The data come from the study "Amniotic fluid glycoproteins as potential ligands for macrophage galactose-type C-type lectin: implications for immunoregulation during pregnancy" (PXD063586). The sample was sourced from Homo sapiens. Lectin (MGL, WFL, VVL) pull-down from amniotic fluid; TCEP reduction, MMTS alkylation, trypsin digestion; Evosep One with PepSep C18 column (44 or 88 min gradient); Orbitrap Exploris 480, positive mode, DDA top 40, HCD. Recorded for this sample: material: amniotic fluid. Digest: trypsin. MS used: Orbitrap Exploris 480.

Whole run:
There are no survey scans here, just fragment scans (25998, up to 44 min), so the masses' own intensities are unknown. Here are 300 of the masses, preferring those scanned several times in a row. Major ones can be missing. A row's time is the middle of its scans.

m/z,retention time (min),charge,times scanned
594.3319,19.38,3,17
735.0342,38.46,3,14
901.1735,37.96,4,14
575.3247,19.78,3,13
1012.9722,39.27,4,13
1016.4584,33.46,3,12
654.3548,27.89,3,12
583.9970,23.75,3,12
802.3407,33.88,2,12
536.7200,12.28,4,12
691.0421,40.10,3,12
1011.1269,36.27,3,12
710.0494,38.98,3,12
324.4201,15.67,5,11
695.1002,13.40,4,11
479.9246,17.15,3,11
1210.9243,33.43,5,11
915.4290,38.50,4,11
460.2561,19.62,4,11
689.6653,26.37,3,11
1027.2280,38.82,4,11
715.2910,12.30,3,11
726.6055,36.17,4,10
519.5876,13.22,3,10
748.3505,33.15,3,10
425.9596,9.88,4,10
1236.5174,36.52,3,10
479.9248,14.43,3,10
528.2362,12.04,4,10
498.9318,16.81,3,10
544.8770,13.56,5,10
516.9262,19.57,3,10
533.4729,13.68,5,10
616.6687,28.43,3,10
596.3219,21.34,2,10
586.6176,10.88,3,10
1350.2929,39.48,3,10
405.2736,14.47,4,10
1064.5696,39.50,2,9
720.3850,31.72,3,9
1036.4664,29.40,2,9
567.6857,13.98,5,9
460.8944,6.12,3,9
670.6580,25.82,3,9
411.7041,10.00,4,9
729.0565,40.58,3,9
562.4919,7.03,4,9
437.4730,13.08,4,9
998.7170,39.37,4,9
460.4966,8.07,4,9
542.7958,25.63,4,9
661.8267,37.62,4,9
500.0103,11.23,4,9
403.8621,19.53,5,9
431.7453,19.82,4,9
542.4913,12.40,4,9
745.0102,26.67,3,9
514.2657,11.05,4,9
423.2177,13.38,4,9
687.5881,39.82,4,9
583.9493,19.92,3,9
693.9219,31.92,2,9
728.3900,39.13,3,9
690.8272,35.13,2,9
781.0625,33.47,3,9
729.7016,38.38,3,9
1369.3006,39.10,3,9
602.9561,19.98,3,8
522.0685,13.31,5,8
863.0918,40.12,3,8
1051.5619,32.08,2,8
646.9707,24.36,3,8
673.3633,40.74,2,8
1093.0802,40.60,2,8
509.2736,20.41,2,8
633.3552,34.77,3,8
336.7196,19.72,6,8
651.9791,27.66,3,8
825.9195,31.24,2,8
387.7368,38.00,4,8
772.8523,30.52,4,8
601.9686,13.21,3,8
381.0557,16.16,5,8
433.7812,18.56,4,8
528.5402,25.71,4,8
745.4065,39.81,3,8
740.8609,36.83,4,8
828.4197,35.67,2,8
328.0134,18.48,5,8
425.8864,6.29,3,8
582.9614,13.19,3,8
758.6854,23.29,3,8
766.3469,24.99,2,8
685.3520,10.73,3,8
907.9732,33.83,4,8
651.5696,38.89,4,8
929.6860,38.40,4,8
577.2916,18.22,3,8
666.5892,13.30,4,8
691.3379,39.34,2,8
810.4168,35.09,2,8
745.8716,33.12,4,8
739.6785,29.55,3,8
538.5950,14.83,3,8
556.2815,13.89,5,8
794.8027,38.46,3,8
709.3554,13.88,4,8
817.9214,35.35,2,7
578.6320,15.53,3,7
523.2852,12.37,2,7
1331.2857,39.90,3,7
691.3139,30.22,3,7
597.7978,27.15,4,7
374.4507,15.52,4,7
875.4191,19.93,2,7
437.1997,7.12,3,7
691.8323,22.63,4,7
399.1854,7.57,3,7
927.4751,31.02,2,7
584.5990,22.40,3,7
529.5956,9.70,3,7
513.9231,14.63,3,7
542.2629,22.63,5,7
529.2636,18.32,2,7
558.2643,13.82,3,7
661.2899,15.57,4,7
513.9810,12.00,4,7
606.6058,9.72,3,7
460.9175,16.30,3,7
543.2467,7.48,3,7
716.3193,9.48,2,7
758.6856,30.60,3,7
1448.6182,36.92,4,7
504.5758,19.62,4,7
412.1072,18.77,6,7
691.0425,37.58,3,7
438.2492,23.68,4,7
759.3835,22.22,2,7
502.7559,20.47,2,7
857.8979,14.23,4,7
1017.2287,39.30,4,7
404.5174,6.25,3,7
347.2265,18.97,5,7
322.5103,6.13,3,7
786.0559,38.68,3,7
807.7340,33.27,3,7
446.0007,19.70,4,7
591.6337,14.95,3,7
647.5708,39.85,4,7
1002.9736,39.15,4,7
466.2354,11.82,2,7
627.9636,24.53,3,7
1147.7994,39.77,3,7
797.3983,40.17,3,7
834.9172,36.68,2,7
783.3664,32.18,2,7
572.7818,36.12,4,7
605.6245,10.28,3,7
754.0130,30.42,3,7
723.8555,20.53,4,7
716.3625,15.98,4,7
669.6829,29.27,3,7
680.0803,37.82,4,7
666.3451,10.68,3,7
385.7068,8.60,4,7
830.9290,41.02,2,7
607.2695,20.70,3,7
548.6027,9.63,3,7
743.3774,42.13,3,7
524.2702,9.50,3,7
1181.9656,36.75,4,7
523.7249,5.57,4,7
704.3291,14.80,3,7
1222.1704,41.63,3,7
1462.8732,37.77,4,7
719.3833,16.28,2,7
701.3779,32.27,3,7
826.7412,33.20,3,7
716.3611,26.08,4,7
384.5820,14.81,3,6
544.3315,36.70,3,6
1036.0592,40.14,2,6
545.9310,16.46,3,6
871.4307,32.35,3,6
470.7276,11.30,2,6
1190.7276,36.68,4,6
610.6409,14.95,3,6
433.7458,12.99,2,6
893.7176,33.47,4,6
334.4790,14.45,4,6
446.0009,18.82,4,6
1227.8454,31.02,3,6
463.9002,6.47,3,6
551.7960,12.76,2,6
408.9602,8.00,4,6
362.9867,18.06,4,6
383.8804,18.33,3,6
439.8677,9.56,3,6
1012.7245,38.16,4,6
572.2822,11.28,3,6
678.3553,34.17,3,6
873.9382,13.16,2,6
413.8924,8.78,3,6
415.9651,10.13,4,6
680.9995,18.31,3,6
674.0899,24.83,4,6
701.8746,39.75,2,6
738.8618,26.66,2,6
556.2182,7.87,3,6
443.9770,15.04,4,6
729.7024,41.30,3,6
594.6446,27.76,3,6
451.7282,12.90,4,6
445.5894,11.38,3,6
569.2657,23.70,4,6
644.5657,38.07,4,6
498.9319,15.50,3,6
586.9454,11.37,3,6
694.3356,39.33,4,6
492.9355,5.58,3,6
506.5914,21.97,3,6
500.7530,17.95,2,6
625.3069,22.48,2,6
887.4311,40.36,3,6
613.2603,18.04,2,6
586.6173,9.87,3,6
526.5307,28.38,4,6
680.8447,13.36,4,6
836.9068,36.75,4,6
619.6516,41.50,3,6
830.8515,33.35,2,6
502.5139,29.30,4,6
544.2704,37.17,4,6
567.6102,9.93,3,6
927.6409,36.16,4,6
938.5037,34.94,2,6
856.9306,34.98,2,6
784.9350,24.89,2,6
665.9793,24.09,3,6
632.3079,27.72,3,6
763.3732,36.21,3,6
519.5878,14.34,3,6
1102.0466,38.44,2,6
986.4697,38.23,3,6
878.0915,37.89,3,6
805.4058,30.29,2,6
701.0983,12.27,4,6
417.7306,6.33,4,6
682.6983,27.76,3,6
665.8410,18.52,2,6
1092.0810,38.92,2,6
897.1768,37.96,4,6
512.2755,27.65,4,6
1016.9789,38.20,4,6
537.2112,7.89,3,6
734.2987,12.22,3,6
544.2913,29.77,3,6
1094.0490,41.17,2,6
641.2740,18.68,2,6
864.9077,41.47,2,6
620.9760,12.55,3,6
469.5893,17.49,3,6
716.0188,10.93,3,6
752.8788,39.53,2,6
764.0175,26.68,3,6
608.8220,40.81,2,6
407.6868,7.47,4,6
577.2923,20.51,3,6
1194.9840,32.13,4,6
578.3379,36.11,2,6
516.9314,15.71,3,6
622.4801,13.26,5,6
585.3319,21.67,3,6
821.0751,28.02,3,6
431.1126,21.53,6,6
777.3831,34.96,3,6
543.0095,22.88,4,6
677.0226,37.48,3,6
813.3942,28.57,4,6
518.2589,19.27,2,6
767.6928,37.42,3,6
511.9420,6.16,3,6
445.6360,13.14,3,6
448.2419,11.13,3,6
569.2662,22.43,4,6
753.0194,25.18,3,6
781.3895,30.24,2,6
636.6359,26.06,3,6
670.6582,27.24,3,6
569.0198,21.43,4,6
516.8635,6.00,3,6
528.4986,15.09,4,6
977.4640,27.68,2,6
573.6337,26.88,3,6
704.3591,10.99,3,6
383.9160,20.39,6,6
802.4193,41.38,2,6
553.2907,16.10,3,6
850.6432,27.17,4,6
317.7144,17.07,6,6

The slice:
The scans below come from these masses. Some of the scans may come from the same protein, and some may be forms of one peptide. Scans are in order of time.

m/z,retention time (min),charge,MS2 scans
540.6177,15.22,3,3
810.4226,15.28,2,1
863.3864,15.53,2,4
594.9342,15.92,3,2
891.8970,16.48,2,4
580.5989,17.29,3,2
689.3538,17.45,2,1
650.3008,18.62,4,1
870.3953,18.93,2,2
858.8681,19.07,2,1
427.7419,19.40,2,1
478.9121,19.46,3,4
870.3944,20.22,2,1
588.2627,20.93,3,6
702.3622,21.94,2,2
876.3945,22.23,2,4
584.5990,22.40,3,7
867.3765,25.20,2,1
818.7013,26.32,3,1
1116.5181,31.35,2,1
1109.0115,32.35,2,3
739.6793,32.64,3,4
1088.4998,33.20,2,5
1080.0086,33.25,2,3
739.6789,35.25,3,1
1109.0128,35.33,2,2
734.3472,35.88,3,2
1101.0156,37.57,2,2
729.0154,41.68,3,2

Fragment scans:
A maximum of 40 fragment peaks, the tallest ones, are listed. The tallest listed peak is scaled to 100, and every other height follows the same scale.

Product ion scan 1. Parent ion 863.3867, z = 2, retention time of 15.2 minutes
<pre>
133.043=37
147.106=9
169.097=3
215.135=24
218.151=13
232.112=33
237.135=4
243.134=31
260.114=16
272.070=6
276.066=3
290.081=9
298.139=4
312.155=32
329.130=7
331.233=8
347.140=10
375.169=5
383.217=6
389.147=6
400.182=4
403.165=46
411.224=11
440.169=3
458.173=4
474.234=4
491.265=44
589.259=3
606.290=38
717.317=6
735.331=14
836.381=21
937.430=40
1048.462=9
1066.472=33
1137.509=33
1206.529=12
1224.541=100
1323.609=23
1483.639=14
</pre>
Top hit: IEC(cam)VSAETTEDC(cam)IAK, very high
Source protein: Serotransferrin (TF, P02787)
Peak identities:
m/z 218.151: y2
m/z 331.233: y3
m/z 491.265: y4
m/z 606.290: y5
m/z 735.331: y6
m/z 836.381: y7
m/z 937.430: y8
m/z 1066.472: y9
m/z 1137.509: y10
m/z 1224.541: y11
m/z 1323.609: y12
m/z 1483.639: y13
m/z 243.134: b2
m/z 403.165: b3
m/z 589.259: b5
m/z 474.234: y4-NH3
m/z 717.317: y6-H2O
m/z 1048.462: y9-H2O
m/z 1206.529: y11-H2O
m/z 375.169: a3
m/z 272.070: internal EC(cam)-H2O
m/z 276.066: internal DC(cam)
m/z 290.081: internal EC(cam)
m/z 329.130: internal C(cam)VS-H2O
m/z 347.140: internal C(cam)VS
m/z 389.147: internal EC(cam)V
m/z 133.043: immonium C(cam)

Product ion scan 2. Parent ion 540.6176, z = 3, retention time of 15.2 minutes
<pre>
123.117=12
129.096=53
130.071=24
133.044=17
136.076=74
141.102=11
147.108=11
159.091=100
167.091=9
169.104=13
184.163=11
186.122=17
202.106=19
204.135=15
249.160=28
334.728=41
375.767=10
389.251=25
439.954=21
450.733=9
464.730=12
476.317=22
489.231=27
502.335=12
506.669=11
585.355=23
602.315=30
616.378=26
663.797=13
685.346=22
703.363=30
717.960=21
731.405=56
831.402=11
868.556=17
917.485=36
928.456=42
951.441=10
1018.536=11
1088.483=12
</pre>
Top hit: KSASDLTWDNLK(cam)GK, moderate
Source protein: Serotransferrin (TF, P02787), if the peptide is right
Peak identities:
m/z 204.135: y2
m/z 389.251: y3
m/z 502.335: y4
m/z 616.378: y5
m/z 731.405: y6
m/z 917.485: y7
m/z 1018.536: y8
m/z 489.231: b5
m/z 602.315: b6
m/z 703.363: b7
m/z 186.122: y2-H2O
m/z 450.733: y7-NH3++
m/z 685.346: b7-H2O
m/z 159.091: immonium W

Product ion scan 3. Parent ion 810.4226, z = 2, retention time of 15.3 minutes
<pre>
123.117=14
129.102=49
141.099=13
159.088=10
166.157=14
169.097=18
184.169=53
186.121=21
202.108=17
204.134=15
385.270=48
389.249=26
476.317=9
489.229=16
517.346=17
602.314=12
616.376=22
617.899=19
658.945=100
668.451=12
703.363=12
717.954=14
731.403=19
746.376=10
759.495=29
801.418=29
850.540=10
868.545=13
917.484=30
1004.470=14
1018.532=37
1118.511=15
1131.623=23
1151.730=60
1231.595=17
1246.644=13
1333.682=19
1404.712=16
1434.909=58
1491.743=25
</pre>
Top hit: KSASDLTWDNLK(cam)GK, moderate
Source protein: Serotransferrin (TF, P02787), if the peptide is right
Peak identities:
m/z 204.134: y2
m/z 389.249: y3
m/z 616.376: y5
m/z 731.403: y6
m/z 917.484: y7
m/z 1018.532: y8
m/z 1131.623: y9
m/z 1246.644: y10
m/z 1333.682: y11
m/z 1404.712: y12
m/z 1491.743: y13
m/z 746.376: y13++
m/z 489.229: b5
m/z 602.314: b6
m/z 703.363: b7
m/z 1004.470: b9
m/z 1118.511: b10
m/z 1231.595: b11
m/z 129.102: y1-H2O
m/z 801.418: precursor-H2O++

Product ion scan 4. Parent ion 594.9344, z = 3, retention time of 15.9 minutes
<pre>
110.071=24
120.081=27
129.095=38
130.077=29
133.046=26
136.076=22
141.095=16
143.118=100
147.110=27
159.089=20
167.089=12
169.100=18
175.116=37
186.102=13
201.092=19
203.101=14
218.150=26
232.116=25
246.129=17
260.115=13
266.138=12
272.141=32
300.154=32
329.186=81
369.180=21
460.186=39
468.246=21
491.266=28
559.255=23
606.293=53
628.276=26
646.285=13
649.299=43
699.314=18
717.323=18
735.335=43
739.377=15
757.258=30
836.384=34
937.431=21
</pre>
Relative to scan 1, the neutral mass is about 57.02 Da heavier. Shared peaks include that scan's y2, y4, y5, y6, y7 and y8. Shifted by that mass: that scan's b2 to 300.154, b3 to 460.186, b5 to 646.285.
Top hit: (cam)-IEC(cam)VSAETTEDC(cam)IAK, moderate; alternatively IE(cam)C(cam)VSAETTEDC(cam)IAK, very low
These differ only in where the modification sits.
Source protein: Serotransferrin (TF, P02787), if the peptide is right
Peak identities (best match):
m/z 147.110: y1
m/z 218.150: y2
m/z 491.266: y4
m/z 606.293: y5
m/z 735.335: y6
m/z 836.384: y7
m/z 937.431: y8
m/z 300.154: b2
m/z 460.186: b3
m/z 559.255: b4
m/z 646.285: b5
m/z 717.323: b6
m/z 628.276: b5-H2O
m/z 699.314: b6-H2O
m/z 143.118: a1
m/z 203.101: internal TT

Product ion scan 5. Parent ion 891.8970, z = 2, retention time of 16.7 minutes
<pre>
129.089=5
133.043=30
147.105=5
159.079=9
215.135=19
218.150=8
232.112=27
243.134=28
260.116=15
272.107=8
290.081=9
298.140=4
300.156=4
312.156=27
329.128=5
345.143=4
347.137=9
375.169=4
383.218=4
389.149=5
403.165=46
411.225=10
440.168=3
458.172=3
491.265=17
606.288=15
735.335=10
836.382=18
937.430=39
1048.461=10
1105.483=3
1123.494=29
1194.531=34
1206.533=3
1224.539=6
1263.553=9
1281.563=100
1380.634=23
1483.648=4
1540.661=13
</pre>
Against scan 1, the neutral mass is about 57.02 Da heavier. Shared peaks include scan 1's b2, b3, y2, y4, y5, y6, y7 and y8. Moved by the same mass: scan 1's y9 to 1123.494, y10 to 1194.531, y11 to 1281.563, y12 to 1380.634, y13 to 1540.661.
Top hit: IEC(cam)VSAE(cam)TTEDC(cam)IAK, high
Source protein: Serotransferrin (TF, P02787)
Peak identities:
m/z 218.150: y2
m/z 491.265: y4
m/z 606.288: y5
m/z 735.335: y6
m/z 836.382: y7
m/z 937.430: y8
m/z 1123.494: y9
m/z 1194.531: y10
m/z 1281.563: y11
m/z 1380.634: y12
m/z 1540.661: y13
m/z 243.134: b2
m/z 403.165: b3
m/z 1048.461: b9
m/z 1105.483: y9-H2O
m/z 1263.553: y11-H2O
m/z 375.169: a3
m/z 290.081: internal EC(cam)
m/z 329.128: internal C(cam)VS-H2O
m/z 345.143: internal SAE(cam)
m/z 347.137: internal C(cam)VS
m/z 389.149: internal EC(cam)V
m/z 133.043: immonium C(cam)

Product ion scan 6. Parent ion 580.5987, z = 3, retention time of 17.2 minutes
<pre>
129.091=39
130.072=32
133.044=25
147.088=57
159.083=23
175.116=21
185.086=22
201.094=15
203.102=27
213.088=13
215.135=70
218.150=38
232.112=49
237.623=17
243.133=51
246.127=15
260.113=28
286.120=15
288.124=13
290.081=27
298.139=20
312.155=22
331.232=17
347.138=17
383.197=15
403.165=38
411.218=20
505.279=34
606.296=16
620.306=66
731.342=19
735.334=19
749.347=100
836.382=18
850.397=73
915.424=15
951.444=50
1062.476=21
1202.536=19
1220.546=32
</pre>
Relative to scan 1, the neutral mass is about 14.02 Da heavier. The peaks in common include scan 1's b2, b3, y2 and y3. Moved by the same mass: scan 1's y4 to 505.279, y5 to 620.306, y6 to 749.347, y7 to 850.397, y8 to 951.444.
Top hit: IEC(cam)VSAETTEDC(pam)IAK, high
Source protein: Serotransferrin (TF, P02787)
Peak identities:
m/z 218.150: y2
m/z 331.232: y3
m/z 505.279: y4
m/z 620.306: y5
m/z 749.347: y6
m/z 850.397: y7
m/z 951.444: y8
m/z 243.133: b2
m/z 403.165: b3
m/z 731.342: y6-H2O
m/z 1062.476: y9-H2O
m/z 1220.546: y11-H2O
m/z 203.102: internal TT
m/z 290.081: internal EC(cam)
m/z 347.138: internal C(cam)VS
m/z 133.044: immonium C(cam)

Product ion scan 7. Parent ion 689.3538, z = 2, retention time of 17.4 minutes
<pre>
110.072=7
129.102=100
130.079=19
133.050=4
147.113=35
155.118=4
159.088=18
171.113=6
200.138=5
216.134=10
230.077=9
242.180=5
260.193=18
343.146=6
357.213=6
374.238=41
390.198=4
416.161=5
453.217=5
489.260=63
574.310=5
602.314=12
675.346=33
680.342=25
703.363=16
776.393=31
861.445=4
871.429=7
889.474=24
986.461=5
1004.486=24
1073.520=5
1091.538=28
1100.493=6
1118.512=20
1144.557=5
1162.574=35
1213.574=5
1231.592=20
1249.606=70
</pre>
Top hit: KSASDLTWDNLK, very high
Source protein: Serotransferrin (TF, P02787)
Peak identities:
m/z 147.113: y1
m/z 260.193: y2
m/z 374.238: y3
m/z 675.346: y5
m/z 776.393: y6
m/z 889.474: y7
m/z 1091.538: y9
m/z 1162.574: y10
m/z 1249.606: y11
m/z 216.134: b2
m/z 602.314: b6
m/z 703.363: b7
m/z 1118.512: b10
m/z 1231.592: b11
m/z 129.102: y1-H2O
m/z 357.213: y3-NH3
m/z 1073.520: y9-H2O
m/z 1144.557: y10-H2O
m/z 871.429: b8-H2O
m/z 986.461: b9-H2O
m/z 1100.493: b10-H2O
m/z 1213.574: b11-H2O
m/z 680.342: precursor-H2O++
m/z 230.077: internal DN

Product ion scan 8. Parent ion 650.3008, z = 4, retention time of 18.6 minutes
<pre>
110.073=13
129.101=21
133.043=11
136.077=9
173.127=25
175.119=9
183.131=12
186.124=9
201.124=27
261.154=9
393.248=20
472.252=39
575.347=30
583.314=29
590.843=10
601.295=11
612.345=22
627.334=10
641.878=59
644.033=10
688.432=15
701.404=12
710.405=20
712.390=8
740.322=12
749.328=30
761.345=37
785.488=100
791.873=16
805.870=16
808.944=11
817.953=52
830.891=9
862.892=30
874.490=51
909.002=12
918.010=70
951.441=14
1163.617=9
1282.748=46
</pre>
Top hit: K(cam)DSSLC(cam)KLC(cam)M(ox)GSGLNLC(cam)EPNNK, very low; alternatively KDSSLC(cam)K(cam)LC(cam)M(ox)GSGLNLC(cam)EPNNK, very low; alternatively (cam)-KDSSLC(cam)KLC(cam)M(ox)GSGLNLC(cam)EPNNK, very low
These differ only in where the modification sits.
Source protein: Serotransferrin (TF, P02787), if the peptide is right
Peak identities (best match):
m/z 261.154: y2
m/z 472.252: y4
m/z 601.295: y5
m/z 749.328: b13++
m/z 805.870: b14++
m/z 862.892: b15++
m/z 129.101: y1-H2O
m/z 740.322: b13-H2O++
m/z 133.043: immonium C(cam)

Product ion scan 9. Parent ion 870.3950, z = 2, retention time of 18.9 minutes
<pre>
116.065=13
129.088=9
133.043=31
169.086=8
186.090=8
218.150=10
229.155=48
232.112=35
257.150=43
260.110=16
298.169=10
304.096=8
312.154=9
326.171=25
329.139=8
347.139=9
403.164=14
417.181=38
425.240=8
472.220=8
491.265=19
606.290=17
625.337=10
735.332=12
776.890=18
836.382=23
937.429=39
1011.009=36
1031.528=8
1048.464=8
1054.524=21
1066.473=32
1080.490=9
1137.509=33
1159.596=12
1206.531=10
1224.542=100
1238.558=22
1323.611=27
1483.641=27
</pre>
Relative to scan 1, the neutral mass is about 14.02 Da heavier. Shared peaks include scan 1's y6, y7, y8, y9, y10, y11, y12 and y13. Shifted by that mass: scan 1's b2 to 257.150, b3 to 417.181.
Top hit: IE(me)C(cam)VSAETTEDC(cam)IAK, high
Source protein: Serotransferrin (TF, P02787)
Peak identities:
m/z 218.150: y2
m/z 491.265: y4
m/z 606.290: y5
m/z 735.332: y6
m/z 836.382: y7
m/z 937.429: y8
m/z 1066.473: y9
m/z 1137.509: y10
m/z 1224.542: y11
m/z 1323.611: y12
m/z 1483.641: y13
m/z 257.150: b2
m/z 417.181: b3
m/z 1048.464: y9-H2O
m/z 1206.531: y11-H2O
m/z 229.155: a2
m/z 304.096: internal E(me)C(cam)
m/z 347.139: internal C(cam)VS
m/z 403.164: internal E(me)C(cam)V
m/z 133.043: immonium C(cam)

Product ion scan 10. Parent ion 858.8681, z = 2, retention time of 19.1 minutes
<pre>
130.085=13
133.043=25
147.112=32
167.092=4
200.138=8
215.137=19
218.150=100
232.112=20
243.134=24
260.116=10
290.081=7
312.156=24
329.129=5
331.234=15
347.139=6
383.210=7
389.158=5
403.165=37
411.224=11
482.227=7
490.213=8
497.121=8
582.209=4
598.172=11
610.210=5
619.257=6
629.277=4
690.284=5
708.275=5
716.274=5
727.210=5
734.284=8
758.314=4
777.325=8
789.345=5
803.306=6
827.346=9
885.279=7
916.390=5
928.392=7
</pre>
Relative to scan 1, the neutral mass is about 9.04 Da lighter. The peaks in common include that scan's b2, b3, y2 and y3. Moved by the same mass: that scan's y4 to 482.227, y7 to 827.346, y8 to 928.392.
Top hit: IEC(cam)VSAETTEDC(triox)IAK, high
Source protein: Serotransferrin (TF, P02787)
Peak identities:
m/z 147.112: y1
m/z 218.150: y2
m/z 331.234: y3
m/z 482.227: y4
m/z 827.346: y7
m/z 928.392: y8
m/z 243.134: b2
m/z 403.165: b3
m/z 789.345: b7
m/z 130.085: y1-NH3
m/z 200.138: y2-H2O
m/z 215.137: a2
m/z 290.081: internal EC(cam)
m/z 329.129: internal C(cam)VS-H2O
m/z 347.139: internal C(cam)VS
m/z 497.121: internal TEDC(triox)
m/z 133.043: immonium C(cam)

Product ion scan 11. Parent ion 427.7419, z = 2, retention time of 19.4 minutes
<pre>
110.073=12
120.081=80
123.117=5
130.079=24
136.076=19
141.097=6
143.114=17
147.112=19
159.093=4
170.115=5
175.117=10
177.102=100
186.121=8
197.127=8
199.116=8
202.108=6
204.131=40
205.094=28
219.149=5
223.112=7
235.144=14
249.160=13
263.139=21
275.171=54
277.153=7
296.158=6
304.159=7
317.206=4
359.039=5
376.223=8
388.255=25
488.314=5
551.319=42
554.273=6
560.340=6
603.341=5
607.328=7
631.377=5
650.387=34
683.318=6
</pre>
Top hit: GFVYIAGK, very high
Source protein: Serotransferrin (TF, P02787)
Peak identities:
m/z 147.112: y1
m/z 204.131: y2
m/z 275.171: y3
m/z 388.255: y4
m/z 551.319: y5
m/z 650.387: y6
m/z 205.094: b2
m/z 186.121: y4-NH3++
m/z 177.102: a2
m/z 235.144: internal VY-CO
m/z 249.160: internal YI-CO
m/z 263.139: internal VY
m/z 277.153: internal YI
m/z 376.223: internal VYI
m/z 120.081: immonium F
m/z 136.076: immonium Y

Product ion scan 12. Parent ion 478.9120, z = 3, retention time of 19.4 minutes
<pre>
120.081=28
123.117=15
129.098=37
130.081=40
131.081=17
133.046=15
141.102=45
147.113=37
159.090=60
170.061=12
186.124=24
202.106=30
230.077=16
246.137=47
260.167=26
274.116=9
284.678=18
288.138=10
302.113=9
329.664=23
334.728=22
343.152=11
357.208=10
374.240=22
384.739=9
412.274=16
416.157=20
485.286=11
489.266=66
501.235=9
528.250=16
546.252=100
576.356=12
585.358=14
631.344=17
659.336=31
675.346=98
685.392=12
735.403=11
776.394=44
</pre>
Relative to scan 7, this peptide measures about 57.02 Da heavier. Shared peaks include that scan's y1, y3, y5 and y6. Moved by the same mass: that scan's b6 to 659.336.
Top hit: K(cam)SASDLTWDNLK, low; alternatively (cam)-KSASDLTWDNLK, very low
These differ only in where the modification sits.
Source protein: Serotransferrin (TF, P02787)
Peak identities (best match):
m/z 147.113: y1
m/z 374.240: y3
m/z 489.266: y4
m/z 675.346: y5
m/z 776.394: y6
m/z 546.252: b5
m/z 659.336: b6
m/z 329.664: y5-NH3++
m/z 631.344: a6
m/z 230.077: internal DN
m/z 302.113: internal WD
m/z 416.157: internal WDN
m/z 159.090: immonium W

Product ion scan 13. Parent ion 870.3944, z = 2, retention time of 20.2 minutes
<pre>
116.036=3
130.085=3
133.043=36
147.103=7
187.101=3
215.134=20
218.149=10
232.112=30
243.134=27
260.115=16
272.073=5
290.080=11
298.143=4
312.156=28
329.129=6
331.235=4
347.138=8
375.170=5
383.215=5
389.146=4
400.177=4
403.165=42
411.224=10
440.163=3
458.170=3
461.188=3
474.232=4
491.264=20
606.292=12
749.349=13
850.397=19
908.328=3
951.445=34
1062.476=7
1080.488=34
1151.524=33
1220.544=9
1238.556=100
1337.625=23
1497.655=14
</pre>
The same precursor as scan 9. A modification may sit on another residue here, which would move the fragments between the two sites. The peaks in common include scan 9's y2, y4 and y5.
Top hit: IEC(cam)VSAETTE(me)DC(cam)IAK, high
Source protein: Serotransferrin (TF, P02787)
Peak identities:
m/z 218.149: y2
m/z 331.235: y3
m/z 491.264: y4
m/z 606.292: y5
m/z 749.349: y6
m/z 850.397: y7
m/z 951.445: y8
m/z 1080.488: y9
m/z 1151.524: y10
m/z 1238.556: y11
m/z 1337.625: y12
m/z 1497.655: y13
m/z 243.134: b2
m/z 403.165: b3
m/z 130.085: y1-NH3
m/z 1062.476: y9-H2O
m/z 1220.544: y11-H2O
m/z 375.170: a3
m/z 290.080: internal EC(cam)
m/z 329.129: internal C(cam)VS-H2O
m/z 347.138: internal C(cam)VS
m/z 389.146: internal EC(cam)V
m/z 461.188: internal TTE(me)D
m/z 133.043: immonium C(cam)

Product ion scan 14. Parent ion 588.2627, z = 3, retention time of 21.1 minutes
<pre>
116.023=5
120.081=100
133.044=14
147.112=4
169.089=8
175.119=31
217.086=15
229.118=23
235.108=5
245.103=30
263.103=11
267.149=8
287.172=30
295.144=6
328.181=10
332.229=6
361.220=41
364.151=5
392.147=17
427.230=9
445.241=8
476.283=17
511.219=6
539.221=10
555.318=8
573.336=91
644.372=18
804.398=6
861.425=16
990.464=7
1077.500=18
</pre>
Top hit: FDEFFSEGC(cam)APGSK(cam)K, high
Source protein: Serotransferrin (TF, P02787)
Peak identities:
m/z 147.112: y1
m/z 332.229: y2
m/z 476.283: y4
m/z 573.336: y5
m/z 287.172: y5++
m/z 644.372: y6
m/z 804.398: y7
m/z 861.425: y8
m/z 990.464: y9
m/z 1077.500: y10
m/z 263.103: b2
m/z 392.147: b3
m/z 235.108: a2
m/z 364.151: a3
m/z 267.149: internal FF-CO
m/z 295.144: internal FF
m/z 427.230: internal PGSK(cam)
m/z 511.219: internal EFFS
m/z 120.081: immonium F
m/z 133.044: immonium C(cam)

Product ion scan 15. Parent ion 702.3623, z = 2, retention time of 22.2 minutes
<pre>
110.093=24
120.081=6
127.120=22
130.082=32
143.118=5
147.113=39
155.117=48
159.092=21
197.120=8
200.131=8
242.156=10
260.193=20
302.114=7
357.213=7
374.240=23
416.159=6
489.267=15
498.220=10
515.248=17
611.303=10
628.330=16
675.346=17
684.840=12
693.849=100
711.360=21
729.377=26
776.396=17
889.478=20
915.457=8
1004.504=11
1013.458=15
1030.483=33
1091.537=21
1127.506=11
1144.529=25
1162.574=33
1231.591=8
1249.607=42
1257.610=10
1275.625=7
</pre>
Against scan 7, the neutral mass is about 26.02 Da heavier. The peaks in common include that scan's y1, y3, y5, y6, y7, y9, y10 and y11. Moved by the same mass: scan 7's b6 to 628.330, b7 to 729.377, b10 to 1144.529, b11 to 1257.610.
Top hit: (+26)-KSASDLTWDNLK, high
Source protein: Serotransferrin (TF, P02787)
Peak identities:
m/z 147.113: y1
m/z 374.240: y3
m/z 489.267: y4
m/z 675.346: y5
m/z 776.396: y6
m/z 889.478: y7
m/z 1004.504: y8
m/z 1091.537: y9
m/z 1162.574: y10
m/z 1249.607: y11
m/z 155.117: b1
m/z 515.248: b5
m/z 628.330: b6
m/z 729.377: b7
m/z 915.457: b8
m/z 1030.483: b9
m/z 1144.529: b10
m/z 1257.610: b11
m/z 357.213: y3-NH3
m/z 1231.591: y11-H2O
m/z 498.220: b5-NH3
m/z 611.303: b6-NH3
m/z 1013.458: b9-NH3
m/z 1127.506: b10-NH3
m/z 127.120: a1
m/z 693.849: precursor-NH3++
m/z 302.114: internal WD
m/z 416.159: internal WDN
m/z 159.092: immonium W

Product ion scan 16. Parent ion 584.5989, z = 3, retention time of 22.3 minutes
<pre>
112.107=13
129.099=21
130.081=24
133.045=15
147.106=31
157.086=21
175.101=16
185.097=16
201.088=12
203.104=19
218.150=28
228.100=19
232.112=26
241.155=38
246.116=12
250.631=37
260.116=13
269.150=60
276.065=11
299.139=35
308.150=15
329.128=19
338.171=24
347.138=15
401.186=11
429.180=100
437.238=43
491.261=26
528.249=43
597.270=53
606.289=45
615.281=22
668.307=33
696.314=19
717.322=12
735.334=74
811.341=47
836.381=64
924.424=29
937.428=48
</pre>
Compared with scan 1, this peptide measures about 26.02 Da heavier. The peaks in common include scan 1's y2, y4, y5, y6, y7 and y8. Moved by the same mass: that scan's b2 to 269.150, b3 to 429.180, b5 to 615.281.
Top hit: (+26)-IEC(cam)VSAETTEDC(cam)IAK, high
Source protein: Serotransferrin (TF, P02787)
Peak identities:
m/z 218.150: y2
m/z 491.261: y4
m/z 606.289: y5
m/z 735.334: y6
m/z 836.381: y7
m/z 937.428: y8
m/z 269.150: b2
m/z 429.180: b3
m/z 528.249: b4
m/z 615.281: b5
m/z 717.322: y6-H2O
m/z 597.270: b5-H2O
m/z 668.307: b6-H2O
m/z 241.155: a2
m/z 401.186: a3
m/z 201.088: internal AE
m/z 203.104: internal TT
m/z 276.065: internal DC(cam)
m/z 329.128: internal C(cam)VS-H2O
m/z 347.138: internal C(cam)VS

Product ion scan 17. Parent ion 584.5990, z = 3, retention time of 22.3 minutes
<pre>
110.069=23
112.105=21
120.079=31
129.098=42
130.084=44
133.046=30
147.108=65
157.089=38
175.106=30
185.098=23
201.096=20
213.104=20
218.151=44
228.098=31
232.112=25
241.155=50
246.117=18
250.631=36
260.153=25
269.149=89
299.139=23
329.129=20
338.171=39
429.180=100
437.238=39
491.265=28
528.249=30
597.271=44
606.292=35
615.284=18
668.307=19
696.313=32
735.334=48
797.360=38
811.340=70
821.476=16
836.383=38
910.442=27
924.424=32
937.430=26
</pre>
The same precursor as scan 16 and at about the same time. The peaks in common include scan 16's b4, b5, y2, y4, y5, y6, y7 and y8.
Top hit: (+26)-IEC(cam)VSAETTEDC(cam)IAK, high
Source protein: Serotransferrin (TF, P02787)
Peak identities:
m/z 218.151: y2
m/z 491.265: y4
m/z 606.292: y5
m/z 735.334: y6
m/z 836.383: y7
m/z 937.430: y8
m/z 269.149: b2
m/z 429.180: b3
m/z 528.249: b4
m/z 615.284: b5
m/z 597.271: b5-H2O
m/z 668.307: b6-H2O
m/z 241.155: a2

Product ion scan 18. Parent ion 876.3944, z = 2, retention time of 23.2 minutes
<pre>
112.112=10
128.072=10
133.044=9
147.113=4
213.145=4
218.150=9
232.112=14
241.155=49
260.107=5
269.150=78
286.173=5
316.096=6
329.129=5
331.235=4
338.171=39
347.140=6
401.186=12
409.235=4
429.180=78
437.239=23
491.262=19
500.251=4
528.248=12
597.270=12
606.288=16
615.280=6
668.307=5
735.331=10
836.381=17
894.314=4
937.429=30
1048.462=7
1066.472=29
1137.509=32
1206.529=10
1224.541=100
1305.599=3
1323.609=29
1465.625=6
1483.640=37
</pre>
Same neutral mass as scan 16, in a different charge state. The peaks in common include that scan's b4, b5, y2, y4, y5, y6, y7 and y8.
Top hit: (+26)-IEC(cam)VSAETTEDC(cam)IAK, moderate
Source protein: Serotransferrin (TF, P02787), if the peptide is right
Peak identities:
m/z 147.113: y1
m/z 218.150: y2
m/z 331.235: y3
m/z 491.262: y4
m/z 606.288: y5
m/z 735.331: y6
m/z 836.381: y7
m/z 937.429: y8
m/z 1066.472: y9
m/z 1137.509: y10
m/z 1224.541: y11
m/z 1323.609: y12
m/z 1483.640: y13
m/z 269.150: b2
m/z 429.180: b3
m/z 528.248: b4
m/z 615.280: b5
m/z 1048.462: y9-H2O
m/z 1206.529: y11-H2O
m/z 1305.599: y12-H2O
m/z 1465.625: y13-H2O
m/z 597.270: b5-H2O
m/z 668.307: b6-H2O
m/z 112.112: a1
m/z 241.155: a2
m/z 401.186: a3
m/z 500.251: a4
m/z 232.112: internal C(cam)V-CO
m/z 260.107: internal C(cam)V
m/z 329.129: internal C(cam)VS-H2O
m/z 347.140: internal C(cam)VS
m/z 133.044: immonium C(cam)

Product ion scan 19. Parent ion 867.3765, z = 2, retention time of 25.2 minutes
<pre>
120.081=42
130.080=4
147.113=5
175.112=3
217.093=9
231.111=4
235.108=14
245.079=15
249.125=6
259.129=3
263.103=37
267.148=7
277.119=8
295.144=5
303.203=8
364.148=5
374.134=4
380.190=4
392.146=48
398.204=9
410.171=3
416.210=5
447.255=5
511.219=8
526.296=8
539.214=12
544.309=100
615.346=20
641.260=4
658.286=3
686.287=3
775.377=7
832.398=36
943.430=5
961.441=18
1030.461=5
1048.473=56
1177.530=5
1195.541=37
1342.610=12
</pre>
Against scan 14, this peptide measures about 29.03 Da lighter. Shared peaks include scan 14's b2, b3 and y1. Shifted by that mass: that scan's y2 to 303.203, y4 to 447.255, y5 to 544.309, y6 to 615.346, y7 to 775.377.
Top hit: FDEFFSEGC(cam)APGSK(fo)K, high
Source protein: Serotransferrin (TF, P02787)
Peak identities:
m/z 147.113: y1
m/z 303.203: y2
m/z 447.255: y4
m/z 544.309: y5
m/z 615.346: y6
m/z 775.377: y7
m/z 832.398: y8
m/z 961.441: y9
m/z 1048.473: y10
m/z 1195.541: y11
m/z 1342.610: y12
m/z 263.103: b2
m/z 392.146: b3
m/z 539.214: b4
m/z 686.287: b5
m/z 526.296: y5-H2O
m/z 943.430: y9-H2O
m/z 1030.461: y10-H2O
m/z 1177.530: y11-H2O
m/z 374.134: b3-H2O
m/z 235.108: a2
m/z 364.148: a3
m/z 511.219: a4
m/z 658.286: a5
m/z 245.079: internal DE
m/z 249.125: internal EF-CO
m/z 267.148: internal FF-CO
m/z 277.119: internal EF
m/z 295.144: internal FF
m/z 398.204: internal PGSK(fo)
m/z 120.081: immonium F

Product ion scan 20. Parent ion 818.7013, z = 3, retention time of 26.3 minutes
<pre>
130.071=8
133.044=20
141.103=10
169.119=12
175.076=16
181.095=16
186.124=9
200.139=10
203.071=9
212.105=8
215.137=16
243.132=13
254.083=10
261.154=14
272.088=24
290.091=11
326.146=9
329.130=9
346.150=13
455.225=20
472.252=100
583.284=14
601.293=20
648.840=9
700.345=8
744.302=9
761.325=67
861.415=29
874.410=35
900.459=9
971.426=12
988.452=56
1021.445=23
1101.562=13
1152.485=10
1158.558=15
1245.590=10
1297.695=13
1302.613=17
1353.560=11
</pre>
Top hit: DSSLC(cam)K(cam)LC(cam)MGSGLNLC(cam)EPNNK, moderate
Source protein: Serotransferrin (TF, P02787), if the peptide is right
Peak identities:
m/z 261.154: y2
m/z 472.252: y4
m/z 601.293: y5
m/z 761.325: y6
m/z 874.410: y7
m/z 988.452: y8
m/z 1158.558: y10
m/z 1245.590: y11
m/z 1302.613: y12
m/z 861.415: b7
m/z 1021.445: b8
m/z 1152.485: b9
m/z 1353.560: b12
m/z 455.225: y4-NH3
m/z 583.284: y5-H2O
m/z 744.302: y6-NH3
m/z 971.426: y8-NH3
m/z 272.088: b3-H2O
m/z 212.105: internal PN
m/z 326.146: internal PNN
m/z 133.044: immonium C(cam)

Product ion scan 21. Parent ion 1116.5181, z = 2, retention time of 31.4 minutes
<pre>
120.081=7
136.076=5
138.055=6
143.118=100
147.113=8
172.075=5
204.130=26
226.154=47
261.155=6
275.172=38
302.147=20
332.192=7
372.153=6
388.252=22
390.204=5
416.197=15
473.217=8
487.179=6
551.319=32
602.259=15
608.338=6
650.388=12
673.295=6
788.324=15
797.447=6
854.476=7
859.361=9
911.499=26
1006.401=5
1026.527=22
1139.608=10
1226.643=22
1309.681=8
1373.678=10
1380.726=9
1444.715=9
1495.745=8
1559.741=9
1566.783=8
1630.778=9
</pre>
Relative to scan 11, the neutral mass is about 1377.55 Da heavier. Recurring here: that scan's y1, y3, y4, y5 and y6.
Top hit: (cam)-IMNGEADAM(ox)SLDGGFVYIAGK, moderate
Source protein: Serotransferrin (TF, P02787), if the peptide is right
Peak identities:
m/z 147.113: y1
m/z 275.172: y3
m/z 388.252: y4
m/z 551.319: y5
m/z 650.388: y6
m/z 854.476: y8
m/z 911.499: y9
m/z 1026.527: y10
m/z 1139.608: y11
m/z 1226.643: y12
m/z 1373.678: y13
m/z 1444.715: y14
m/z 1559.741: y15
m/z 1630.778: y16
m/z 416.197: b3
m/z 473.217: b4
m/z 602.259: b5
m/z 673.295: b6
m/z 788.324: b7
m/z 859.361: b8
m/z 1006.401: b9
m/z 1309.681: y13-CH4SO
m/z 1495.745: y15-CH4SO
m/z 1566.783: y16-CH4SO
m/z 143.118: a1
m/z 372.153: internal NGEA
m/z 120.081: immonium F
m/z 136.076: immonium Y

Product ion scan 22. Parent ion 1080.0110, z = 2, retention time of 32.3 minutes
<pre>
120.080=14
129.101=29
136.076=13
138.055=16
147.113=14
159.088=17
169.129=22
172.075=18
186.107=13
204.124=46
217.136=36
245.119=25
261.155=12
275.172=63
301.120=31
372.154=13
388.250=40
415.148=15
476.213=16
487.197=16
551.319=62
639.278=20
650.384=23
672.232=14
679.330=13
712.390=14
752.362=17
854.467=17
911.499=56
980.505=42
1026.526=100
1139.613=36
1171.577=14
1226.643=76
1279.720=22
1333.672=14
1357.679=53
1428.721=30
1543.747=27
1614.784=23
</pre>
Against scan 11, the neutral mass is about 1304.54 Da heavier. Shared peaks include that scan's y1, y3, y5 and y6.
Top hit: IMNGEADAMSLDGGFVYIAGK, very high
Source protein: Serotransferrin (TF, P02787)
Peak identities:
m/z 147.113: y1
m/z 275.172: y3
m/z 551.319: y5
m/z 650.384: y6
m/z 911.499: y9
m/z 1026.526: y10
m/z 1139.613: y11
m/z 1226.643: y12
m/z 1357.679: y13
m/z 1428.721: y14
m/z 1543.747: y15
m/z 1614.784: y16
m/z 129.101: y1-H2O
m/z 217.136: a2
m/z 372.154: internal NGEA
m/z 120.080: immonium F
m/z 136.076: immonium Y

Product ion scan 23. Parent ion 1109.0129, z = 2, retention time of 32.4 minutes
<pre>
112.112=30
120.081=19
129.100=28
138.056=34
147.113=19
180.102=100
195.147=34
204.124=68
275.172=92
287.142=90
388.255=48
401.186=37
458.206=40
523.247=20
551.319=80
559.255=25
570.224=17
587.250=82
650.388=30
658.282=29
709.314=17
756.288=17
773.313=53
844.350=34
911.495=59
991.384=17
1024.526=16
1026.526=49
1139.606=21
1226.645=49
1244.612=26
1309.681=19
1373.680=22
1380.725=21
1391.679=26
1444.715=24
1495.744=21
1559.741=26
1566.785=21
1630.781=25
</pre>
Compared with scan 22, this peptide measures about 58.00 Da heavier. Shared peaks include that scan's y1, y3, y5, y6, y9, y10, y11 and y12.
Top hit: (ac)-IMNGEADAM(ox)SLDGGFVYIAGK, high
Source protein: Serotransferrin (TF, P02787)
Peak identities:
m/z 147.113: y1
m/z 275.172: y3
m/z 388.255: y4
m/z 551.319: y5
m/z 650.388: y6
m/z 911.495: y9
m/z 1026.526: y10
m/z 1139.606: y11
m/z 1226.645: y12
m/z 1373.680: y13
m/z 1444.715: y14
m/z 1559.741: y15
m/z 1630.781: y16
m/z 287.142: b2
m/z 401.186: b3
m/z 458.206: b4
m/z 587.250: b5
m/z 658.282: b6
m/z 773.313: b7
m/z 844.350: b8
m/z 991.384: b9
m/z 1309.681: y13-CH4SO
m/z 1380.725: y14-CH4SO
m/z 1495.744: y15-CH4SO
m/z 1566.785: y16-CH4SO
m/z 570.224: b5-NH3
m/z 756.288: b7-NH3
m/z 559.255: a5
m/z 120.081: immonium F

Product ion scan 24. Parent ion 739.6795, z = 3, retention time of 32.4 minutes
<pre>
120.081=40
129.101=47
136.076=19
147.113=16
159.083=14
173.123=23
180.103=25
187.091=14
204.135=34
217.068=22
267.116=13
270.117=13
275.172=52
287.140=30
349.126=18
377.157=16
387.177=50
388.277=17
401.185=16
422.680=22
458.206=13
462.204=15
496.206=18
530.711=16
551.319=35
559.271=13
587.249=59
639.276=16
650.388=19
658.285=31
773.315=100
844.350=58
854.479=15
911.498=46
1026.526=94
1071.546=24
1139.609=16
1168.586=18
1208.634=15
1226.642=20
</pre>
Same neutral mass as scan 23, at another charge and at about the same time. Recurring here: scan 23's y1, y3, y5, y6, y9, y10, y11 and y12.
Top hit: (ac)-IMNGEADAM(ox)SLDGGFVYIAGK, high
Source protein: Serotransferrin (TF, P02787)
Peak identities:
m/z 147.113: y1
m/z 204.135: y2
m/z 275.172: y3
m/z 551.319: y5
m/z 650.388: y6
m/z 854.479: y8
m/z 911.498: y9
m/z 1026.526: y10
m/z 1139.609: y11
m/z 1226.642: y12
m/z 287.140: b2
m/z 401.185: b3
m/z 458.206: b4
m/z 587.249: b5
m/z 658.285: b6
m/z 773.315: b7
m/z 844.350: b8
m/z 129.101: y1-H2O
m/z 1208.634: y12-H2O
m/z 120.081: immonium F
m/z 136.076: immonium Y

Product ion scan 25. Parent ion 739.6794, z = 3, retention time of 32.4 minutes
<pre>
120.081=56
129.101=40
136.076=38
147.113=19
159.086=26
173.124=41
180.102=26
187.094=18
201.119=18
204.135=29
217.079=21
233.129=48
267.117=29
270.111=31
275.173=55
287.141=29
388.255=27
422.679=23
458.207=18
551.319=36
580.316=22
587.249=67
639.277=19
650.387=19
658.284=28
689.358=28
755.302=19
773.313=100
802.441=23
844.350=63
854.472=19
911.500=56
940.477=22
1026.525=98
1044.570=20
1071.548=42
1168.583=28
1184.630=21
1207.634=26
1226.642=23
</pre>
The same precursor as scan 24 and at about the same time. Shared peaks include that scan's y2, y3, y5, y6, y8, y9, y10 and y12.
Top hit: (ac)-IMNGEADAM(ox)SLDGGFVYIAGK, high
Source protein: Serotransferrin (TF, P02787)
Peak identities:
m/z 147.113: y1
m/z 204.135: y2
m/z 275.173: y3
m/z 388.255: y4
m/z 551.319: y5
m/z 650.387: y6
m/z 854.472: y8
m/z 911.500: y9
m/z 1026.525: y10
m/z 1226.642: y12
m/z 287.141: b2
m/z 458.207: b4
m/z 587.249: b5
m/z 658.284: b6
m/z 773.313: b7
m/z 844.350: b8
m/z 129.101: y1-H2O
m/z 755.302: b7-H2O
m/z 120.081: immonium F
m/z 136.076: immonium Y

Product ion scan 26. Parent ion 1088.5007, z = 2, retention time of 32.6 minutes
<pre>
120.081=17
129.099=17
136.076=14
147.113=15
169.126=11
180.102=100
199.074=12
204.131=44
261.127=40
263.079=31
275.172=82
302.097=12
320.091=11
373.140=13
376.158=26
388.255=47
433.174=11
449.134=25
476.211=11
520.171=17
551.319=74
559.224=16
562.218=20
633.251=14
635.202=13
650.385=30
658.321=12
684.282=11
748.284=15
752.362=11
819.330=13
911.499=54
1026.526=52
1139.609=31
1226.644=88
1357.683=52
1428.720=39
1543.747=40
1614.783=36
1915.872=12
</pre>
Relative to scan 22, the neutral mass is about 16.98 Da heavier. Recurring here: that scan's y9, y10, y11, y12, y13, y14, y15 and y16.
Top hit: IM(ox)N(deam)GEADAMSLDGGFVYIAGK, very high
Source protein: Serotransferrin (TF, P02787)
Peak identities:
m/z 147.113: y1
m/z 204.131: y2
m/z 275.172: y3
m/z 388.255: y4
m/z 551.319: y5
m/z 650.385: y6
m/z 911.499: y9
m/z 1026.526: y10
m/z 1139.609: y11
m/z 1226.644: y12
m/z 1357.683: y13
m/z 1428.720: y14
m/z 1543.747: y15
m/z 1614.783: y16
m/z 1915.872: y19
m/z 261.127: b2
m/z 376.158: b3
m/z 433.174: b4
m/z 562.218: b5
m/z 633.251: b6
m/z 748.284: b7
m/z 684.282: b7-CH4SO
m/z 302.097: internal N(deam)GE
m/z 320.091: internal M(ox)N(deam)G
m/z 449.134: internal M(ox)N(deam)GE
m/z 120.081: immonium F
m/z 136.076: immonium Y

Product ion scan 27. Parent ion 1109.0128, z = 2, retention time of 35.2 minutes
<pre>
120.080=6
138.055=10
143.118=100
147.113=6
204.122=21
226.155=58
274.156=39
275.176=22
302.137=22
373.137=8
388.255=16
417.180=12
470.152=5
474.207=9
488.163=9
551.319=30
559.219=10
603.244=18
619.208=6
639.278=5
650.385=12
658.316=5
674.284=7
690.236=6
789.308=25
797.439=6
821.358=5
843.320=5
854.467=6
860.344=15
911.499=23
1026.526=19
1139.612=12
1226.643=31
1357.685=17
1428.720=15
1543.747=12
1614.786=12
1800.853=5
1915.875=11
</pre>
Same precursor as scan 23, but 3 min later. A modification may sit on another residue here, which would move the fragments between the two sites. Recurring here: that scan's y1, y4, y5, y6, y9, y10, y11 and y12.
Top hit: (ac)-IM(ox)NGEADAMSLDGGFVYIAGK, high
Source protein: Serotransferrin (TF, P02787)
Peak identities:
m/z 147.113: y1
m/z 388.255: y4
m/z 551.319: y5
m/z 650.385: y6
m/z 911.499: y9
m/z 1026.526: y10
m/z 1139.612: y11
m/z 1226.643: y12
m/z 1357.685: y13
m/z 1428.720: y14
m/z 1543.747: y15
m/z 1614.786: y16
m/z 1800.853: y18
m/z 417.180: b3
m/z 474.207: b4
m/z 603.244: b5
m/z 674.284: b6
m/z 789.308: b7
m/z 860.344: b8
m/z 843.320: b8-NH3
m/z 373.137: internal GEAD
m/z 120.080: immonium F

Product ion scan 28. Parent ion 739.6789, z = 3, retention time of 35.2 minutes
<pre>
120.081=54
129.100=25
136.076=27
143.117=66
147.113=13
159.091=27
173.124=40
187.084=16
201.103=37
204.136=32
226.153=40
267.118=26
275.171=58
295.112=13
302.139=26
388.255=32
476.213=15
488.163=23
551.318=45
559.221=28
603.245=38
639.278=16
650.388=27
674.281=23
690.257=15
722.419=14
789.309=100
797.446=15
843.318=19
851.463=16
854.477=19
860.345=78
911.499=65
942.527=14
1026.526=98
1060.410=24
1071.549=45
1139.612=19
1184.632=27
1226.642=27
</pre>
Same precursor as scan 25, but 3 min later. A modification may sit on another residue here, which would move the fragments between the two sites. Recurring here: scan 25's y3, y4, y5, y6, y8, y9, y10 and y12.
Top hit: (ac)-IM(ox)NGEADAMSLDGGFVYIAGK, moderate
Source protein: Serotransferrin (TF, P02787), if the peptide is right
Peak identities:
m/z 147.113: y1
m/z 204.136: y2
m/z 275.171: y3
m/z 388.255: y4
m/z 551.318: y5
m/z 650.388: y6
m/z 854.477: y8
m/z 911.499: y9
m/z 1026.526: y10
m/z 1139.612: y11
m/z 1226.642: y12
m/z 603.245: b5
m/z 674.281: b6
m/z 789.309: b7
m/z 860.345: b8
m/z 843.318: b8-NH3
m/z 1060.410: b10-H2O
m/z 120.081: immonium F
m/z 136.076: immonium Y

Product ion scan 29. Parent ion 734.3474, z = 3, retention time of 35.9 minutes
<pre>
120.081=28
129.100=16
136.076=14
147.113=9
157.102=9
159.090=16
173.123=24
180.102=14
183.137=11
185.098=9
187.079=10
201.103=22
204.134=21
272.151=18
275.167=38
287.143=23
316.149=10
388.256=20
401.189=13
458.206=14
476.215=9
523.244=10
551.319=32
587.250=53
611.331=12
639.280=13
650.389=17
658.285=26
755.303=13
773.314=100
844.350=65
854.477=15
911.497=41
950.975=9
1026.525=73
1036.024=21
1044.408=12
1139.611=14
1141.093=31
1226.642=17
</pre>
Relative to scan 27, the neutral mass is about 15.99 Da lighter. The peaks in common include scan 27's y1, y4, y5, y6, y9, y10, y11 and y12. Moved by the same mass: that scan's b3 to 401.189, b4 to 458.206, b5 to 587.250, b6 to 658.285, b7 to 773.314.
Top hit: (+26)-IM(ox)NGEADAMSLDGGFVYIAGK, high
Source protein: Serotransferrin (TF, P02787)
Peak identities:
m/z 147.113: y1
m/z 204.134: y2
m/z 388.256: y4
m/z 551.319: y5
m/z 650.389: y6
m/z 854.477: y8
m/z 911.497: y9
m/z 1026.525: y10
m/z 1139.611: y11
m/z 1226.642: y12
m/z 287.143: b2
m/z 401.189: b3
m/z 458.206: b4
m/z 587.250: b5
m/z 658.285: b6
m/z 773.314: b7
m/z 844.350: b8
m/z 755.303: b7-H2O
m/z 1044.408: b10-H2O
m/z 316.149: internal SLD
m/z 120.081: immonium F
m/z 136.076: immonium Y

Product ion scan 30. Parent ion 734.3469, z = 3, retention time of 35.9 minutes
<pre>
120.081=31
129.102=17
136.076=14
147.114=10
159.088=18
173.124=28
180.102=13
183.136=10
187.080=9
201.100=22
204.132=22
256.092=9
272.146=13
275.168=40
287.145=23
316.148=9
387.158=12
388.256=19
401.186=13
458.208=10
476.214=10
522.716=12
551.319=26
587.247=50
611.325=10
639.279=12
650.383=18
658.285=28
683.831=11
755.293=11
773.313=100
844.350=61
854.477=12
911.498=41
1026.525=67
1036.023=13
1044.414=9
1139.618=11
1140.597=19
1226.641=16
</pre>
The same precursor as scan 29 and at about the same time. Recurring here: scan 29's y4, y5, y6, y8, y9, y10, y11 and y12.
Top hit: (+26)-IM(ox)NGEADAMSLDGGFVYIAGK, high
Source protein: Serotransferrin (TF, P02787)
Peak identities:
m/z 147.114: y1
m/z 204.132: y2
m/z 275.168: y3
m/z 388.256: y4
m/z 551.319: y5
m/z 650.383: y6
m/z 854.477: y8
m/z 911.498: y9
m/z 1026.525: y10
m/z 1139.618: y11
m/z 1226.641: y12
m/z 287.145: b2
m/z 401.186: b3
m/z 458.208: b4
m/z 587.247: b5
m/z 658.285: b6
m/z 773.313: b7
m/z 844.350: b8
m/z 129.102: y1-H2O
m/z 1044.414: b10-H2O
m/z 316.148: internal SLD
m/z 120.081: immonium F
m/z 136.076: immonium Y

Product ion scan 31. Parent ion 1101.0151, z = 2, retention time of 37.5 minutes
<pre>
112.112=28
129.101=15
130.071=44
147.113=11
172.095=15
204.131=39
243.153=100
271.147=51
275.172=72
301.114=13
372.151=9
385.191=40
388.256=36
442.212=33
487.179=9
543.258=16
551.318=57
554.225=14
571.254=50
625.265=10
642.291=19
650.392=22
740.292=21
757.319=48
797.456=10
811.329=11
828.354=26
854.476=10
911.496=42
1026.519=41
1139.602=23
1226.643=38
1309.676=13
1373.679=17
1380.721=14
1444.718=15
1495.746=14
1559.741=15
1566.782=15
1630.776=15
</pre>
The same neutral mass as scan 30, in a different charge state, but 2 min later. A modification may sit on another residue here, which would move the fragments between the two sites. The peaks in common include scan 30's y4, y5, y6, y8, y9, y10, y11 and y12.
Top hit: (+26)-IMNGEADAM(ox)SLDGGFVYIAGK, moderate
Source protein: Serotransferrin (TF, P02787), if the peptide is right
Peak identities:
m/z 147.113: y1
m/z 275.172: y3
m/z 388.256: y4
m/z 551.318: y5
m/z 650.392: y6
m/z 797.456: y7
m/z 854.476: y8
m/z 911.496: y9
m/z 1026.519: y10
m/z 1139.602: y11
m/z 1226.643: y12
m/z 1373.679: y13
m/z 1444.718: y14
m/z 1559.741: y15
m/z 1630.776: y16
m/z 271.147: b2
m/z 385.191: b3
m/z 442.212: b4
m/z 571.254: b5
m/z 642.291: b6
m/z 757.319: b7
m/z 828.354: b8
m/z 129.101: y1-H2O
m/z 1309.676: y13-CH4SO
m/z 1380.721: y14-CH4SO
m/z 1495.746: y15-CH4SO
m/z 1566.782: y16-CH4SO
m/z 554.225: b5-NH3
m/z 625.265: b6-NH3
m/z 740.292: b7-NH3
m/z 811.329: b8-NH3
m/z 112.112: a1
m/z 243.153: a2
m/z 543.258: a5
m/z 301.114: internal NGE
m/z 372.151: internal NGEA

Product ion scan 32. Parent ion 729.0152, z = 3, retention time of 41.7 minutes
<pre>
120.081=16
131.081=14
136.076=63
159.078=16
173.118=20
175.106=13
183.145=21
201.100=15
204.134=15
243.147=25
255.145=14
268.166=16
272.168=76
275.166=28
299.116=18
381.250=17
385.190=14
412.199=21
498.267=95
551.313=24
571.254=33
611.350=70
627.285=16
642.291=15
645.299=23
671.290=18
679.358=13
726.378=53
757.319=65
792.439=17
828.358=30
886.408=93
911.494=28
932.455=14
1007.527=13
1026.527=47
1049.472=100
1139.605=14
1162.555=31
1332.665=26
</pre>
Against scan 30, this peptide measures about 16.00 Da lighter. The peaks in common include that scan's y2, y5, y9, y10 and y11. Moved by the same mass: scan 30's b3 to 385.190, b5 to 571.254, b6 to 642.291, b7 to 757.319, b8 to 828.358.
Top hit: (+26)-IMNGEADAMSLDGGFVYIAGK, high
Source protein: Serotransferrin (TF, P02787)
Peak identities:
m/z 204.134: y2
m/z 551.313: y5
m/z 911.494: y9
m/z 1026.527: y10
m/z 1139.605: y11
m/z 385.190: b3
m/z 571.254: b5
m/z 642.291: b6
m/z 757.319: b7
m/z 828.358: b8
m/z 120.081: immonium F
m/z 136.076: immonium Y

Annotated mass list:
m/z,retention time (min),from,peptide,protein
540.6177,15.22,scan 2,KSASDLTWDNLK(cam)GK (uncertain),"TF, if the peptide is right"
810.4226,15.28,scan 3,KSASDLTWDNLK(cam)GK (uncertain),"TF, if the peptide is right"
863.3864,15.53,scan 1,IEC(cam)VSAETTEDC(cam)IAK,TF
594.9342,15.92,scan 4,(cam)-IEC(cam)VSAETTEDC(cam)IAK (uncertain),"TF, if the peptide is right"
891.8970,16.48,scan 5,IEC(cam)VSAE(cam)TTEDC(cam)IAK,TF
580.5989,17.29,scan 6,IEC(cam)VSAETTEDC(pam)IAK,TF
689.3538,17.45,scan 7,KSASDLTWDNLK,TF
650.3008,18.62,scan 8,K(cam)DSSLC(cam)KLC(cam)M(ox)GSGLNLC(cam)EPNNK (only a guess),"TF, if the peptide is right"
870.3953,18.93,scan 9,IE(me)C(cam)VSAETTEDC(cam)IAK,TF
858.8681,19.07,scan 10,IEC(cam)VSAETTEDC(triox)IAK,TF
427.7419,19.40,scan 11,GFVYIAGK,TF
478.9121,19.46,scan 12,K(cam)SASDLTWDNLK (site uncertain),TF
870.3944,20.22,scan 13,IEC(cam)VSAETTE(me)DC(cam)IAK,TF
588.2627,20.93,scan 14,FDEFFSEGC(cam)APGSK(cam)K,TF
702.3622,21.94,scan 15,(+26)-KSASDLTWDNLK,TF
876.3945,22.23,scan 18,(+26)-IEC(cam)VSAETTEDC(cam)IAK (uncertain),"TF, if the peptide is right"
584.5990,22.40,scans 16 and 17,(+26)-IEC(cam)VSAETTEDC(cam)IAK,TF
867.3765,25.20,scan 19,FDEFFSEGC(cam)APGSK(fo)K,TF
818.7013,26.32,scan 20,DSSLC(cam)K(cam)LC(cam)MGSGLNLC(cam)EPNNK (uncertain),"TF, if the peptide is right"
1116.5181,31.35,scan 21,(cam)-IMNGEADAM(ox)SLDGGFVYIAGK (uncertain),"TF, if the peptide is right"
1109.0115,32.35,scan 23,(ac)-IMNGEADAM(ox)SLDGGFVYIAGK,TF
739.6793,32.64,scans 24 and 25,(ac)-IMNGEADAM(ox)SLDGGFVYIAGK,TF
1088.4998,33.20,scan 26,IM(ox)N(deam)GEADAMSLDGGFVYIAGK,TF
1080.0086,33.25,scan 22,IMNGEADAMSLDGGFVYIAGK,TF
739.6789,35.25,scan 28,(ac)-IM(ox)NGEADAMSLDGGFVYIAGK (uncertain),"TF, if the peptide is right"
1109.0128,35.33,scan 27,(ac)-IM(ox)NGEADAMSLDGGFVYIAGK,TF
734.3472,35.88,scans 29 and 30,(+26)-IM(ox)NGEADAMSLDGGFVYIAGK,TF
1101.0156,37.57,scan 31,(+26)-IMNGEADAM(ox)SLDGGFVYIAGK (uncertain),"TF, if the peptide is right"
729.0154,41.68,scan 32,(+26)-IMNGEADAMSLDGGFVYIAGK,TF

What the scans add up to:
- Scans 1, 5, 6, 7, 9, 10, 11, 12, 13, 14, 15, 16, 17, 19, 22, 23, 24, 25, 26, 27, 29, 30 and 32: 5 peptides of Serotransferrin (TF, P02787). These scans cover residues 385-420, 453-464 and 495-509 of its 698 residues. Scans 2, 3, 4, 8, 18, 20, 21, 28 and 31 may belong here too.